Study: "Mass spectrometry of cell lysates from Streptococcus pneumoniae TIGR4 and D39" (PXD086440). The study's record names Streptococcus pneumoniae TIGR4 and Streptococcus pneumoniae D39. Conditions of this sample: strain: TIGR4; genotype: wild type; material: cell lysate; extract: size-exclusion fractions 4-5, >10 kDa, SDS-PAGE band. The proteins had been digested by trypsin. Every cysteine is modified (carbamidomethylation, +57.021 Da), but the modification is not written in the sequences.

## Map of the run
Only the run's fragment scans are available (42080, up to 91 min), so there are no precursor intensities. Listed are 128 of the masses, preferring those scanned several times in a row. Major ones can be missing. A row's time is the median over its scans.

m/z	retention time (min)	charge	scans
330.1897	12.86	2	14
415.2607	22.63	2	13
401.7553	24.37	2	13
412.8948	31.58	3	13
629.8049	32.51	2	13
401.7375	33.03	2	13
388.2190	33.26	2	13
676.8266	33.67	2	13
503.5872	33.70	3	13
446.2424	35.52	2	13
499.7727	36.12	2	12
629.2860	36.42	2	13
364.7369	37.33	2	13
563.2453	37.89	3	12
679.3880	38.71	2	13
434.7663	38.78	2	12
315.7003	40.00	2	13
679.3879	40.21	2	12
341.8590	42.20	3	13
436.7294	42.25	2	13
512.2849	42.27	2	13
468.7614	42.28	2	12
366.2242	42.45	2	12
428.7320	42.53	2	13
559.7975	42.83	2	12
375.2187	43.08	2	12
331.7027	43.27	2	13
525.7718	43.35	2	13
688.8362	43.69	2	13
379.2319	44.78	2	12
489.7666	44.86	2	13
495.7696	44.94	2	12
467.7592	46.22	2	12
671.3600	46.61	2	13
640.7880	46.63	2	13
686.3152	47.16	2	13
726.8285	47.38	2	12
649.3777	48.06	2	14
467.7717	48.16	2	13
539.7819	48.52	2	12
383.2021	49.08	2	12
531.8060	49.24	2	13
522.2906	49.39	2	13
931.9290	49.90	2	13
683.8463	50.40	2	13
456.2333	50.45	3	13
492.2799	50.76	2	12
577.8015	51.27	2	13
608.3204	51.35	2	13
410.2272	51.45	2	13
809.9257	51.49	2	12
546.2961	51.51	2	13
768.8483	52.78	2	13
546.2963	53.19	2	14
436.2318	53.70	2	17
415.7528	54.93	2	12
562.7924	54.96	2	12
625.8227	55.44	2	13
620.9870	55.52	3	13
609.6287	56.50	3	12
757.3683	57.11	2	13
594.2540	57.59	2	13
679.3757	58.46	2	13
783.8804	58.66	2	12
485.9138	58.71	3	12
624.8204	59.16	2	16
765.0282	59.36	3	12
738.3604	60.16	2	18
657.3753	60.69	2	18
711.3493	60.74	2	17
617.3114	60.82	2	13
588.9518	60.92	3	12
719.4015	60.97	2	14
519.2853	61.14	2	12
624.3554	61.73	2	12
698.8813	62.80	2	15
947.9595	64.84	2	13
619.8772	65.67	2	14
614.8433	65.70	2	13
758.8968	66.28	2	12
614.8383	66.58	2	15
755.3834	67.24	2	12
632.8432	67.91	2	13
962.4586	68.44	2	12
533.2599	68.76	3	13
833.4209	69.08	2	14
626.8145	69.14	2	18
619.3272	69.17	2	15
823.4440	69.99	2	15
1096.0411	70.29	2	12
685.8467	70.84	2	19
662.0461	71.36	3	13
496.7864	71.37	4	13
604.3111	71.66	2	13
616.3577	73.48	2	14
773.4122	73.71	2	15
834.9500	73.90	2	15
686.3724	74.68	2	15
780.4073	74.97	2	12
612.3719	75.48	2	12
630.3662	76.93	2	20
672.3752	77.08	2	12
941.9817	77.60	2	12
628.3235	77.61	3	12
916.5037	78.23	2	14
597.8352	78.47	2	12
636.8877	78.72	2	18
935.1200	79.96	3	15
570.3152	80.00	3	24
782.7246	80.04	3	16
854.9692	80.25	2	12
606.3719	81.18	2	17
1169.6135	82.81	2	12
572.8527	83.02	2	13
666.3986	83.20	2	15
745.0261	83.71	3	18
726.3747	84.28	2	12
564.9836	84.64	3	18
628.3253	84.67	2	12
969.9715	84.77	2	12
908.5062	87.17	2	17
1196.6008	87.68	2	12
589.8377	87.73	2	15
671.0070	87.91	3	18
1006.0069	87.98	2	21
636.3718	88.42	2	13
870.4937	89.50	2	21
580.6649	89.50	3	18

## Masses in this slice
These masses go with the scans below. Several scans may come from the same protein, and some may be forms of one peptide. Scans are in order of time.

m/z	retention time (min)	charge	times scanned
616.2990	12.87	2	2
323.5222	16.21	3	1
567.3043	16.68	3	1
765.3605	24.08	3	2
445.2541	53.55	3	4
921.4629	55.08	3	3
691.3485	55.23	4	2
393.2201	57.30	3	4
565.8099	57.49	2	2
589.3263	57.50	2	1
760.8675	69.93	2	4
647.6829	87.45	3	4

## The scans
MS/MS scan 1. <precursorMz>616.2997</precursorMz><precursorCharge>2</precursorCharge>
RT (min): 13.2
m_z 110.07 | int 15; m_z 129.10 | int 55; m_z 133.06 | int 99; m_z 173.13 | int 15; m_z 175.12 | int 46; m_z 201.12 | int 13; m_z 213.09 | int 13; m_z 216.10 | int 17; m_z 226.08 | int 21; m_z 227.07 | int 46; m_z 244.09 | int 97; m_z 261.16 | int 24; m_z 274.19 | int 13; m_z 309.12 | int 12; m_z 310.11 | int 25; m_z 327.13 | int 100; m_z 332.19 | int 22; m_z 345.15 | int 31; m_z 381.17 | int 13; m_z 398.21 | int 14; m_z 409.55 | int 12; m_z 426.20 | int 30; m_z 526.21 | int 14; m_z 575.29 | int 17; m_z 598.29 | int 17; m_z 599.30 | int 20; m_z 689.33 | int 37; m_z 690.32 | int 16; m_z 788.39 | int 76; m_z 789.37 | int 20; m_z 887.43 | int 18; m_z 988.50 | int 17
Ions assigned: 261.16 = y2 | 332.19 = y3 | 575.29 = y5 | 689.33 = y6 | 788.39 = y7 | 988.50 = y9 | 244.09 = b2 | 345.15 = b3 | 129.10 = y1-H2O | 226.08 = b2-H2O | 227.07 = b2-NH3 | 327.13 = b3-H2O | 426.20 = b4-H2O | 201.12 = TV internal
Leading candidate: DQTVVNENANK
Confidence in the match: almost certain

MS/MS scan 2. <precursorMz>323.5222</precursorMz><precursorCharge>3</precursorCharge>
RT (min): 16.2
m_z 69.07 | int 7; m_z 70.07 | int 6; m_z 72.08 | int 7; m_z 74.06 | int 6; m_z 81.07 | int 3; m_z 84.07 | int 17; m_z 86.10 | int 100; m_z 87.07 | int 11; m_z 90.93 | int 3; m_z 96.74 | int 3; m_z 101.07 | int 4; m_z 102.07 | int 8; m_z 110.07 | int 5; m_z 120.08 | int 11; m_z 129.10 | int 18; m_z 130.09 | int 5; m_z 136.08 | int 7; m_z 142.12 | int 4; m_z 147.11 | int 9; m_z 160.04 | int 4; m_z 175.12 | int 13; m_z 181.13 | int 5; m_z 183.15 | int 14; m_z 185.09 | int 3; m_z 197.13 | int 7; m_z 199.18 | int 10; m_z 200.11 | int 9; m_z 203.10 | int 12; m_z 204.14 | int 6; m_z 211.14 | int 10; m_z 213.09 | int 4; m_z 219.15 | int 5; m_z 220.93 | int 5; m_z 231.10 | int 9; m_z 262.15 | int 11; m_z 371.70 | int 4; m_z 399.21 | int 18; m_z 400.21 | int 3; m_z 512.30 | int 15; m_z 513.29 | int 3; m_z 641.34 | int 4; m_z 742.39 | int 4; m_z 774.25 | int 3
Ions assigned: 175.12 = y1 | 262.15 = y2 | 399.21 = y3 | 200.11 = y3 2+ | 512.30 = y4 | 641.34 = y5 | 742.39 = y6 | 371.70 = y6 2+ | 199.18 = a2 | 203.10 = TE-CO internal | 213.09 = TE-H2O internal | 231.10 = TE internal | 74.06 = Imm-T | 86.10 = Imm-L/I | 110.07 = Imm-H
Leading candidate: IITEIHSR
Confidence in the match: almost certain

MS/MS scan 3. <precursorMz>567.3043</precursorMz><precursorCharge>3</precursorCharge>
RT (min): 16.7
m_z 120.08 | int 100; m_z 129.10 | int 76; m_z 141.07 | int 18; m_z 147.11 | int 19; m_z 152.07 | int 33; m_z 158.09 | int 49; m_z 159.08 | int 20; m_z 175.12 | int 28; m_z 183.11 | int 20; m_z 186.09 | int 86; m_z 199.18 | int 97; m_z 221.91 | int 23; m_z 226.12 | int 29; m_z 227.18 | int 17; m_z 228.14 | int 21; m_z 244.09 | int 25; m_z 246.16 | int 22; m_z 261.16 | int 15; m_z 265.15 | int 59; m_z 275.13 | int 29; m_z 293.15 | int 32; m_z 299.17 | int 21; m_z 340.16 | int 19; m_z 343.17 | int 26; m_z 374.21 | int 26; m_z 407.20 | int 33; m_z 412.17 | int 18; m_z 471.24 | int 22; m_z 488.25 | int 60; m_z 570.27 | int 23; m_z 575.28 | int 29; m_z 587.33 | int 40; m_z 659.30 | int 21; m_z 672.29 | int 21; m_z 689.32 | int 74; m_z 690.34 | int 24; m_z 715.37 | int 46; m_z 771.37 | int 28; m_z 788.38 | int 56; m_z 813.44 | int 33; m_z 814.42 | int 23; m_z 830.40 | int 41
Against scan 1, this peptide measures about 468.31 Da heavier. The peaks in common include that scan's y2, y5, y6 and y7. Shifted by that mass: scan 1's b3 to 813.44 (b7 here).
Ions assigned: 147.11 = y1 | 261.16 = y2 | 575.28 = y5 | 689.32 = y6 | 788.38 = y7 | 227.18 = b2 | 813.44 = b7 | 129.10 = y1-H2O | 672.29 = y6-NH3 | 771.37 = y7-NH3 | 199.18 = a2
Leading candidate: LLNKDQTVVNENANK
Confidence in the match: almost certain

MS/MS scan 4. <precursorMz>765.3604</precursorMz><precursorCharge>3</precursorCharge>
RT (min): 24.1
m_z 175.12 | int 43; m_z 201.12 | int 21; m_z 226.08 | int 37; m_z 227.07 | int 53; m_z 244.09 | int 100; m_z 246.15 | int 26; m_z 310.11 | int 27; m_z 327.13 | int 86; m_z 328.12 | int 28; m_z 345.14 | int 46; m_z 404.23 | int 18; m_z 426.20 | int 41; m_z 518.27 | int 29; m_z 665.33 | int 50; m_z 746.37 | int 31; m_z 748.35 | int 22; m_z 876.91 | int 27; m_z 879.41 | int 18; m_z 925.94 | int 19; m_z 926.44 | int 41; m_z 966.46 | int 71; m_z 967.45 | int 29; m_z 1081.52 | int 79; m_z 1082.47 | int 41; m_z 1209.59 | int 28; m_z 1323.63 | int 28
Against scan 1, this peptide measures about 1062.47 Da heavier. Shared peaks include scan 1's b2 and b3. Shifted by that mass: scan 1's y2 to 1323.63 (y11 here).
Ions assigned: 175.12 = y1 | 404.23 = y3 | 518.27 = y4 | 665.33 = y5 | 966.46 = y8 | 1209.59 = y10 | 1323.63 = y11 | 925.94 = y16 2+ | 244.09 = b2 | 345.14 = b3 | 1081.52 = y19-NH3 2+ | 226.08 = b2-H2O | 227.07 = b2-NH3 | 327.13 = b3-H2O | 426.20 = b4-H2O | 201.12 = TV internal | 926.44 = y16 2+ M+1
Leading candidate: DQTVVNENANKDSDVFNTQR
Confidence in the match: almost certain

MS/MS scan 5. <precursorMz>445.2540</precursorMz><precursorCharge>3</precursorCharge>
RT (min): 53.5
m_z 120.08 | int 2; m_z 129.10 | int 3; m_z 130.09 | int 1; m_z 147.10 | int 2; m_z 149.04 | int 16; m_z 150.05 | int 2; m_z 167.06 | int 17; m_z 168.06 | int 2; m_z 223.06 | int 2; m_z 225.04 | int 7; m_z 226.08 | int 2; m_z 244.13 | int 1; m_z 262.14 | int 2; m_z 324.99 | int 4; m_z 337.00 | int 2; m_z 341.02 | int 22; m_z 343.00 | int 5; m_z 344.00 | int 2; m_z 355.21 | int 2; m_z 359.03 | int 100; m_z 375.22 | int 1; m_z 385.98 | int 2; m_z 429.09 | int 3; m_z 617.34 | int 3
Ions assigned: 262.14 = y2 | 375.22 = y3 | 617.34 = b5 | 129.10 = y1-H2O | 130.09 = y1-NH3 | 244.13 = y2-H2O | 120.08 = b2-NH3 2+
Leading candidate: RVVFDVDKIDK
Confidence in the match: highly likely

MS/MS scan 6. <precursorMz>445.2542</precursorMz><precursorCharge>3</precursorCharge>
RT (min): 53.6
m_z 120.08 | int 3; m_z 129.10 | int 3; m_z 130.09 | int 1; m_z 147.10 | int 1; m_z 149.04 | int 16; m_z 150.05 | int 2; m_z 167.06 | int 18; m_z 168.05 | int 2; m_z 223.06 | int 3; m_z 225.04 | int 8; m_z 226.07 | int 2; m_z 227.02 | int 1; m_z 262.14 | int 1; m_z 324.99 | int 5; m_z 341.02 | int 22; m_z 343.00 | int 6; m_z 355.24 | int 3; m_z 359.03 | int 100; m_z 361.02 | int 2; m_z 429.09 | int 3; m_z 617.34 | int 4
Ions assigned: 262.14 = y2 | 355.24 = b3 | 617.34 = b5 | 129.10 = y1-H2O | 130.09 = y1-NH3 | 120.08 = b2-NH3 2+
Leading candidate: RVVFDVDKIDK
Confidence in the match: highly likely

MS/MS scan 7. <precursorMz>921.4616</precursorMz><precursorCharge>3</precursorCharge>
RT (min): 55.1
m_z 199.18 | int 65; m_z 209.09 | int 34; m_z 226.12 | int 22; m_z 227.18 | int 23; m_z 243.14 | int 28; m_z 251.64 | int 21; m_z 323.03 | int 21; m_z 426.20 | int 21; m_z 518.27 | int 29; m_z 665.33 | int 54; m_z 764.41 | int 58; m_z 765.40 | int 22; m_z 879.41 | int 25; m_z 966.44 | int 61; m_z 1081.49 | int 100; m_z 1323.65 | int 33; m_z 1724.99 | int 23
Relative to scan 4, this peptide measures about 468.30 Da heavier. Shared peaks include that scan's y4, y5 and y11.
Ions assigned: 518.27 = y4 | 665.33 = y5 | 764.41 = y6 | 1081.49 = y9 | 1323.65 = y11 | 227.18 = b2 | 199.18 = a2 | 243.14 = NK internal
Leading candidate: LLNKDQTVVNENANKDSDVFNTQR
Confidence in the match: highly likely

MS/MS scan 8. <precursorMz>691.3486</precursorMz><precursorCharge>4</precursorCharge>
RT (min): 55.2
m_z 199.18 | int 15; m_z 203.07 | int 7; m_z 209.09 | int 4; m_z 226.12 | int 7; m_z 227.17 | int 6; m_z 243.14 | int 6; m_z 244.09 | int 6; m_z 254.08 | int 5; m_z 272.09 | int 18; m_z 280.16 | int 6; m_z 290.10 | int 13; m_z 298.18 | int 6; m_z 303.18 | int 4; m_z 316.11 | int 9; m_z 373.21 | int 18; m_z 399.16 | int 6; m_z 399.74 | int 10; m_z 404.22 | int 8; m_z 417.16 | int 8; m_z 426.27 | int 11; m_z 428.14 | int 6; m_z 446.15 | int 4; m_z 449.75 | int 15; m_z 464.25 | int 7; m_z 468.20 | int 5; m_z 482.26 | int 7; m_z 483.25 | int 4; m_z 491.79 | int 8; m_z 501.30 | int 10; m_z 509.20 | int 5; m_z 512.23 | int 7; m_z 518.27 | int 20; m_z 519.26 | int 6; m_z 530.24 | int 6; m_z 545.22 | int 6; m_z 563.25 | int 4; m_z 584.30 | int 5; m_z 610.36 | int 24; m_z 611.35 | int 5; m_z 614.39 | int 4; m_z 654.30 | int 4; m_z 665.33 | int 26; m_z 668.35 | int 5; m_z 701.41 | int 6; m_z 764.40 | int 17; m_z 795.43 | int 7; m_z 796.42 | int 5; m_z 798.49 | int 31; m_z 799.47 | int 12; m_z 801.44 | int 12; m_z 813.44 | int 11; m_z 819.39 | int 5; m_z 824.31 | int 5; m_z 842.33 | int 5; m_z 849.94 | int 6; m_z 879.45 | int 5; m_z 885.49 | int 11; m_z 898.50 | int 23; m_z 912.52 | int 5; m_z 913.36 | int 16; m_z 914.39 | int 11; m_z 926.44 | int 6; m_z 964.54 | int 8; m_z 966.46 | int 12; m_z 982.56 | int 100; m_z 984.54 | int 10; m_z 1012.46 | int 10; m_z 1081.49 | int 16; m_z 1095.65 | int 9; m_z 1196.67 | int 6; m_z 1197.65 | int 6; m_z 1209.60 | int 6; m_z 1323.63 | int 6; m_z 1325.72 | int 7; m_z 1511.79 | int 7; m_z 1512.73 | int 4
The same neutral mass as scan 7, in a different charge state and at about the same time. Shared peaks include scan 7's b2, y4, y5, y6, y9 and y11.
Ions assigned: 303.18 = y2 | 404.22 = y3 | 518.27 = y4 | 665.33 = y5 | 764.40 = y6 | 966.46 = y8 | 1081.49 = y9 | 1209.60 = y10 | 1323.63 = y11 | 819.39 = y14 2+ | 227.17 = b2 | 813.44 = b7 | 912.52 = b8 | 795.43 = b7-H2O | 796.42 = b7-NH3 | 199.18 = a2 | 417.16 = DSDV internal
Leading candidate: LLNKDQTVVNENANKDSDVFNTQR
Confidence in the match: almost certain
Probable co-eluting peptide: SSDSSVGEETLPSPSLKPEK/3 at m/z 692.01, with 290.10 = b3 | 373.21 = y3 | 501.30 = y4 | 614.39 = y5 | 982.56 = y9 | 1511.79 = y14

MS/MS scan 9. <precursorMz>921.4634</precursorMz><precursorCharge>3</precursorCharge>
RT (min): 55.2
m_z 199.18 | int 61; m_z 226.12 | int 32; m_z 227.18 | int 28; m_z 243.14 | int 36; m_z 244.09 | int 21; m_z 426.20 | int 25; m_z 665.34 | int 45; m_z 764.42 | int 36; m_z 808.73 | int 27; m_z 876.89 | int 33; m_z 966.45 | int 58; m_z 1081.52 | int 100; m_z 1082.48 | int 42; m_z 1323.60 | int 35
The same neutral mass as scan 8, in a different charge state and at about the same time. Recurring here: that scan's b2, y5, y6 and y8.
Ions assigned: 665.34 = y5 | 764.42 = y6 | 966.45 = y8 | 227.18 = b2 | 1081.52 = y19-NH3 2+ | 199.18 = a2 | 243.14 = NK internal
Leading candidate: LLNKDQTVVNENANKDSDVFNTQR
Confidence in the match: about even

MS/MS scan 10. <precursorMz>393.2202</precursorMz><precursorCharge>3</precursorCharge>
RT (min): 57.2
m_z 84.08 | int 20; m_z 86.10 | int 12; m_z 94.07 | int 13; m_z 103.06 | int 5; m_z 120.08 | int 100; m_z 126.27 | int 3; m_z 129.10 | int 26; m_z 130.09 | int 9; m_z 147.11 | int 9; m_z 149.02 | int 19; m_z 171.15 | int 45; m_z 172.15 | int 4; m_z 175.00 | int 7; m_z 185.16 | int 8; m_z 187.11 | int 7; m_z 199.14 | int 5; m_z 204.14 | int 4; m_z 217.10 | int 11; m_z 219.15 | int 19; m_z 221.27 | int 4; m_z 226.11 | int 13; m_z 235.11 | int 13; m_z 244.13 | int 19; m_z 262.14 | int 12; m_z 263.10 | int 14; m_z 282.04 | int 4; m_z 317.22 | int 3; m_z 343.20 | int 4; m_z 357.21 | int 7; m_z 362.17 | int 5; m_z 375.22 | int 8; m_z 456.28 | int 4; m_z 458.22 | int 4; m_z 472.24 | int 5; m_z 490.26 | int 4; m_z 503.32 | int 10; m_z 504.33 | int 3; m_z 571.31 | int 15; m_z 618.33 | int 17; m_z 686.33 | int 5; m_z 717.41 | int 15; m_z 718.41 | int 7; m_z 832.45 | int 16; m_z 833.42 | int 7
Ions assigned: 147.11 = y1 | 262.14 = y2 | 375.22 = y3 | 503.32 = y4 | 618.33 = y5 | 717.41 = y6 | 832.45 = y7 | 490.26 = y8 2+ | 199.14 = b2 | 129.10 = y1-H2O | 130.09 = y1-NH3 | 244.13 = y2-H2O | 357.21 = y3-H2O | 171.15 = a2 | 235.11 = FD-CO internal | 263.10 = FD internal | 343.20 = VDK internal | 362.17 = VFD internal | 456.28 = VDKI internal | 458.22 = DVDK internal | 472.24 = DKID internal | 84.08 = Imm-K-NH3 | 86.10 = Imm-L/I | 120.08 = Imm-F
Leading candidate: VVFDVDKIDK
Confidence in the match: almost certain

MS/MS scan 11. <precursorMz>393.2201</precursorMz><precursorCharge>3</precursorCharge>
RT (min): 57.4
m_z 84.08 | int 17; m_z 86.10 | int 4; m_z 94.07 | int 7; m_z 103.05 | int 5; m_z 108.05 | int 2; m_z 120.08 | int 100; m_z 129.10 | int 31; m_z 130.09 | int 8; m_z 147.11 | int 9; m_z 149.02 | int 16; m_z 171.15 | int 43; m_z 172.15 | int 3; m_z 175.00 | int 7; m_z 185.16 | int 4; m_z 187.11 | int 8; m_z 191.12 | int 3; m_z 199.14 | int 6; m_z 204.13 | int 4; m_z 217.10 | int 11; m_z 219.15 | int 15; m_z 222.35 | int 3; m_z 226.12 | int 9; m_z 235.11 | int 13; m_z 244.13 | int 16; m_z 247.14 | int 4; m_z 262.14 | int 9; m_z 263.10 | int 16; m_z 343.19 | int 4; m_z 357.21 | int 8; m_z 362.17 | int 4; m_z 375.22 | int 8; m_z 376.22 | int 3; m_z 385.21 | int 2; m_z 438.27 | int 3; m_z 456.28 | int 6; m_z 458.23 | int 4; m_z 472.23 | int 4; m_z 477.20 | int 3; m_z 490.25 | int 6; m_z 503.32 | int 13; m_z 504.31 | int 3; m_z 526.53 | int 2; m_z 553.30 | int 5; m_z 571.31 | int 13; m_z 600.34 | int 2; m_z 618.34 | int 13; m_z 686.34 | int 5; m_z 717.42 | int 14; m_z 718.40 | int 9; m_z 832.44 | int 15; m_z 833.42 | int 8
The same precursor as scan 10 and at about the same time. Recurring here: scan 10's y1, y2, y3, y4, y5, y6, y7 and y8 2+.
Ions assigned: 147.11 = y1 | 262.14 = y2 | 375.22 = y3 | 503.32 = y4 | 618.34 = y5 | 717.42 = y6 | 832.44 = y7 | 490.25 = y8 2+ | 199.14 = b2 | 129.10 = y1-H2O | 130.09 = y1-NH3 | 244.13 = y2-H2O | 357.21 = y3-H2O | 600.34 = y5-H2O | 171.15 = a2 | 219.15 = VF-CO internal | 235.11 = FD-CO internal | 247.14 = VF internal | 263.10 = FD internal | 343.19 = VDK internal | 456.28 = VDKI internal | 472.23 = DKID internal | 477.20 = FDVD internal | 86.10 = Imm-L/I | 120.08 = Imm-F | 172.15 = a2 M+1
Leading candidate: VVFDVDKIDK
Confidence in the match: almost certain

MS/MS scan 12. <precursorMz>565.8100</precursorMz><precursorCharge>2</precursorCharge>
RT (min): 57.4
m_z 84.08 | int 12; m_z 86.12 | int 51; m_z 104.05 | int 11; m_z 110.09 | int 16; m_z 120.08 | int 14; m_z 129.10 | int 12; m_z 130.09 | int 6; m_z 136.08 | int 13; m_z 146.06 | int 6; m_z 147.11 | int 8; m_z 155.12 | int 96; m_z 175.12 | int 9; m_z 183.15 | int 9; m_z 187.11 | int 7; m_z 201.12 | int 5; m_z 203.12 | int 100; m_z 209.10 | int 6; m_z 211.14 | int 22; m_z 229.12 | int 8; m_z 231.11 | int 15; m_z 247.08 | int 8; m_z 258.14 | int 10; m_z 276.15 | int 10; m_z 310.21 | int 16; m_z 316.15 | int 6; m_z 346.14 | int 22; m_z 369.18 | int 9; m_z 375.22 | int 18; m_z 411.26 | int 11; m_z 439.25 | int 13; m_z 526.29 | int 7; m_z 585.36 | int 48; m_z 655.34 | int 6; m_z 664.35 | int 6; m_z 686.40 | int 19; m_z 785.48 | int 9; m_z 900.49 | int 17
Ions assigned: 147.11 = y1 | 276.15 = y2 | 375.22 = y3 | 585.36 = y5 | 686.40 = y6 | 785.48 = y7 | 900.49 = y8 | 231.11 = b2 | 346.14 = b3 | 129.10 = y1-H2O | 130.09 = y1-NH3 | 258.14 = y2-H2O | 203.12 = a2 | 183.15 = PL-CO internal | 211.14 = PL internal | 229.12 = VE internal | 316.15 = DVT internal | 411.26 = VTPL internal | 439.25 = PLVE internal | 84.08 = Imm-K-NH3 | 104.05 = Imm-M
Leading candidate: VMDVTPLVEK
Confidence in the match: almost certain

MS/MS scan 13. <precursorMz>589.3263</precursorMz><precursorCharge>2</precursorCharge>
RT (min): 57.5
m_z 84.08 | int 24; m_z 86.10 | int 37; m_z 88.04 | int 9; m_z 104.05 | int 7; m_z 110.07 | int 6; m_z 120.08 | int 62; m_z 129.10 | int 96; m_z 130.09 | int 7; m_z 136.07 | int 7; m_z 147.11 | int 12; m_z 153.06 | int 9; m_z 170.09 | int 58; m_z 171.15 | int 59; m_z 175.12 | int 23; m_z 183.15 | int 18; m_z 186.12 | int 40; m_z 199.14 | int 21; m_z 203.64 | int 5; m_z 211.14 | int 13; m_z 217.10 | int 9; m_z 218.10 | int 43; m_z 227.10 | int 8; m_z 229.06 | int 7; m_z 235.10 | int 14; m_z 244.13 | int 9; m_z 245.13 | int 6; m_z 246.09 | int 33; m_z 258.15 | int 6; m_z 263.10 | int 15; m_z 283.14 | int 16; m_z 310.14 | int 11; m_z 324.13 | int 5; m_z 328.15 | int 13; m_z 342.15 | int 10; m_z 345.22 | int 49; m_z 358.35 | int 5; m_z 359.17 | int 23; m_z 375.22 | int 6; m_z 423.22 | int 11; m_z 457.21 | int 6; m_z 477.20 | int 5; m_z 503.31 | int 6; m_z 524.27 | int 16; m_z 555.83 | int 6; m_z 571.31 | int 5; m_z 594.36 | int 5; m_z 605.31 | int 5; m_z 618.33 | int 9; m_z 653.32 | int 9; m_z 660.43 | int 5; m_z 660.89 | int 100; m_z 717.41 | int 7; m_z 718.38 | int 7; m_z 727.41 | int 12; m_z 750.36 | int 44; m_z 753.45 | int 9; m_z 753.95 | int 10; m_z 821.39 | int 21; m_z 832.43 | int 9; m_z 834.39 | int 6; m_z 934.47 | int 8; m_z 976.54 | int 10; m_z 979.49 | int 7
Same neutral mass as scan 11, in a different charge state and at about the same time. Shared peaks include that scan's b2, y1, y3, y4, y6 and y7.
Ions assigned: 147.11 = y1 | 375.22 = y3 | 503.31 = y4 | 717.41 = y6 | 832.43 = y7 | 979.49 = y8 | 199.14 = b2 | 129.10 = y1-H2O | 130.09 = y1-NH3 | 244.13 = y2-H2O | 171.15 = a2 | 84.08 = Imm-K-NH3 | 86.10 = Imm-L/I | 88.04 = Imm-D | 120.08 = Imm-F
Leading candidate: VVFDVDKIDK
Confidence in the match: almost certain

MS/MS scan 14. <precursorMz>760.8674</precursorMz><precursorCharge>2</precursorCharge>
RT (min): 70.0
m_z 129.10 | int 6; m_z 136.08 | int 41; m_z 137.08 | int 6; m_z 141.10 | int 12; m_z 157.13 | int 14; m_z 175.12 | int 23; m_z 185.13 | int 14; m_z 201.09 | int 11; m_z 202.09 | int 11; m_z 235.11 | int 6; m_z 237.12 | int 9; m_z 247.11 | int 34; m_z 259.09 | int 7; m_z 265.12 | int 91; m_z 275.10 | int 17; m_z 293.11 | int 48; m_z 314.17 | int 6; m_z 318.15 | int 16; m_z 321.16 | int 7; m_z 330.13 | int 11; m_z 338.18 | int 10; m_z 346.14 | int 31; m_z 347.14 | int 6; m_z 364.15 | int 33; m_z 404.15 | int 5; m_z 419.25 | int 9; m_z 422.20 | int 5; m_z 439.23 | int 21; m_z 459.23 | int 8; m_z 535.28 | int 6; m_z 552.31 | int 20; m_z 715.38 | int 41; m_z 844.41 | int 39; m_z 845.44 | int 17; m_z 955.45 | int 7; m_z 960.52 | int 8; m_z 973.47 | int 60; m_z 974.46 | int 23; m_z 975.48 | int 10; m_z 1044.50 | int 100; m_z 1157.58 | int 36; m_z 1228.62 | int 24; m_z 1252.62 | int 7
Ions assigned: 175.12 = y1 | 338.18 = y2 | 439.23 = y3 | 552.31 = y4 | 715.38 = y5 | 844.41 = y6 | 973.47 = y7 | 1044.50 = y8 | 1157.58 = y9 | 1228.62 = y10 | 293.11 = b2 | 364.15 = b3 | 422.20 = y3-NH3 | 955.45 = y7-H2O | 275.10 = b2-H2O | 346.14 = b3-H2O | 459.23 = b4-H2O | 265.12 = a2 | 157.13 = AL-CO internal | 185.13 = AL internal | 201.09 = AE internal | 259.09 = EE internal | 314.17 = LAE internal | 330.13 = AEE internal | 136.08 = Imm-Y
Leading candidate: EYALAEEYITYR
Confidence in the match: almost certain

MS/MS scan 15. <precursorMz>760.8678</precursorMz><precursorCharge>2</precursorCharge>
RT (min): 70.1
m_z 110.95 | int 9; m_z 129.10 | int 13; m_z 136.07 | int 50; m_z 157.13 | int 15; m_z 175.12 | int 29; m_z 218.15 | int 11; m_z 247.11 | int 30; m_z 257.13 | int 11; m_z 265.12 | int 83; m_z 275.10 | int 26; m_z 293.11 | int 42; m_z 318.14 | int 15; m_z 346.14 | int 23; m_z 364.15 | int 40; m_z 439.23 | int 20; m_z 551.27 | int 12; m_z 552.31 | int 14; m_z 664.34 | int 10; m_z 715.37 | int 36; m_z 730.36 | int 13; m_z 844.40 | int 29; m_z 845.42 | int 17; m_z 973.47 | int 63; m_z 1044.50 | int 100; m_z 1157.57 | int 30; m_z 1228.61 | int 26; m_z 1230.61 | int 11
Same precursor as scan 14 and at about the same time. Shared peaks include scan 14's y3, y4, y5, y6, y7, y8, y9 and y10.
Ions assigned: 175.12 = y1 | 439.23 = y3 | 552.31 = y4 | 715.37 = y5 | 844.40 = y6 | 973.47 = y7 | 1044.50 = y8 | 1157.57 = y9 | 1228.61 = y10 | 293.11 = b2 | 364.15 = b3 | 275.10 = b2-H2O | 346.14 = b3-H2O | 265.12 = a2 | 136.07 = Imm-Y
Leading candidate: EYALAEEYITYR
Confidence in the match: almost certain

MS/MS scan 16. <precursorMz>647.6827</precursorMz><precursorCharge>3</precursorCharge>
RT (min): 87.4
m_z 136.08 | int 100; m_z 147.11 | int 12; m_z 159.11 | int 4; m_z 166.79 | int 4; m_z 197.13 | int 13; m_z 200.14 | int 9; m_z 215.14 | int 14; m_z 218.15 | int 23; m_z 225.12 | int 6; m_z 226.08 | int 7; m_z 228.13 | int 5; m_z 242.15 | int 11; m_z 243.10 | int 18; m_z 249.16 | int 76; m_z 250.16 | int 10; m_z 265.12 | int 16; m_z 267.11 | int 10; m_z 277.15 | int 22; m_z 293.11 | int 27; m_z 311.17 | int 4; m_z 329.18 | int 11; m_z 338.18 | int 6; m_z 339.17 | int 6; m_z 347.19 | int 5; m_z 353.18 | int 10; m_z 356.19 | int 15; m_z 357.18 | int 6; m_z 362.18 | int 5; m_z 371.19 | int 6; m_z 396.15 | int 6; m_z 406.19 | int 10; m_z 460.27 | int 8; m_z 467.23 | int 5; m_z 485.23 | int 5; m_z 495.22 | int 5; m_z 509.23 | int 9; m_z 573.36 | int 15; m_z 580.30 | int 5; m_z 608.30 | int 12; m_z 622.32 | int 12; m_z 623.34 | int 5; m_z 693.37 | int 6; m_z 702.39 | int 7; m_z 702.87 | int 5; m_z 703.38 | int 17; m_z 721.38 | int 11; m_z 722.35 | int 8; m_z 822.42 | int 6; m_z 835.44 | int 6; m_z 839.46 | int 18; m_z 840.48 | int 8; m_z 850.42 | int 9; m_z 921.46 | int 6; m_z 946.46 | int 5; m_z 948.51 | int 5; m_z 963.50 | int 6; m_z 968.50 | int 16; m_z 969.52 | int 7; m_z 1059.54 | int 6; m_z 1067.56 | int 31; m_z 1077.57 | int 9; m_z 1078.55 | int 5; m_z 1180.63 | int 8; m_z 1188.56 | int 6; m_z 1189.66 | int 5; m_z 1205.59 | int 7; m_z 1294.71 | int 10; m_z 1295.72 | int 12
Ions assigned: 147.11 = y1 | 218.15 = y2 | 347.19 = y3 | 460.27 = y4 | 573.36 = y5 | 702.39 = y6 | 839.46 = y7 | 968.50 = y8 | 1067.56 = y9 | 1294.71 = y11 | 277.15 = b2 | 406.19 = b3 | 329.18 = y3-H2O | 702.87 = y12-H2O 2+ | 249.16 = a2 | 228.13 = NI internal | 242.15 = IQ internal | 265.12 = YE-CO internal | 267.11 = EH internal | 293.11 = YE internal | 353.18 = EIQ-H2O internal | 356.19 = IQN internal | 371.19 = EIQ internal | 396.15 = EHE internal | 485.23 = EIQN internal | 509.23 = EHEL internal | 136.08 = Imm-Y | 1295.72 = y11 M+1
Leading candidate: IYEIQNIVEHELLEAK
Confidence in the match: almost certain

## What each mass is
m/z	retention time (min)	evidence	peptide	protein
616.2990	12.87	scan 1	DQTVVNENANK	nrdD
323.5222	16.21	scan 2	IITEIHSR	nrdD
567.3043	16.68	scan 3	LLNKDQTVVNENANK	nrdD
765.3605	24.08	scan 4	DQTVVNENANKDSDVFNTQR	nrdD
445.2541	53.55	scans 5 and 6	RVVFDVDKIDK	nrdD
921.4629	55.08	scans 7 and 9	LLNKDQTVVNENANKDSDVFNTQR	nrdD
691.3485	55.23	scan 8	LLNKDQTVVNENANKDSDVFNTQR	nrdD
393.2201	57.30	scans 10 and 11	VVFDVDKIDK	nrdD
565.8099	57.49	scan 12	VMDVTPLVEK	nrdD
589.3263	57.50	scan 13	VVFDVDKIDK	nrdD
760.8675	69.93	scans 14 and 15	EYALAEEYITYR	nrdD
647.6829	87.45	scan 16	IYEIQNIVEHELLEAK	nrdD

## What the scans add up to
- Scans 1, 2, 3, 4, 5, 6, 7, 8, 10, 11, 12, 13, 14, 15 and 16: 10 peptides of Anaerobic ribonucleoside-triphosphate reductase (nrdD, A0A0H2ZR20). These scans cover residues 23-33, 42-51, 60-67, 74-101 and 121-144 of its 735 residues. Scan 9 may belong here too.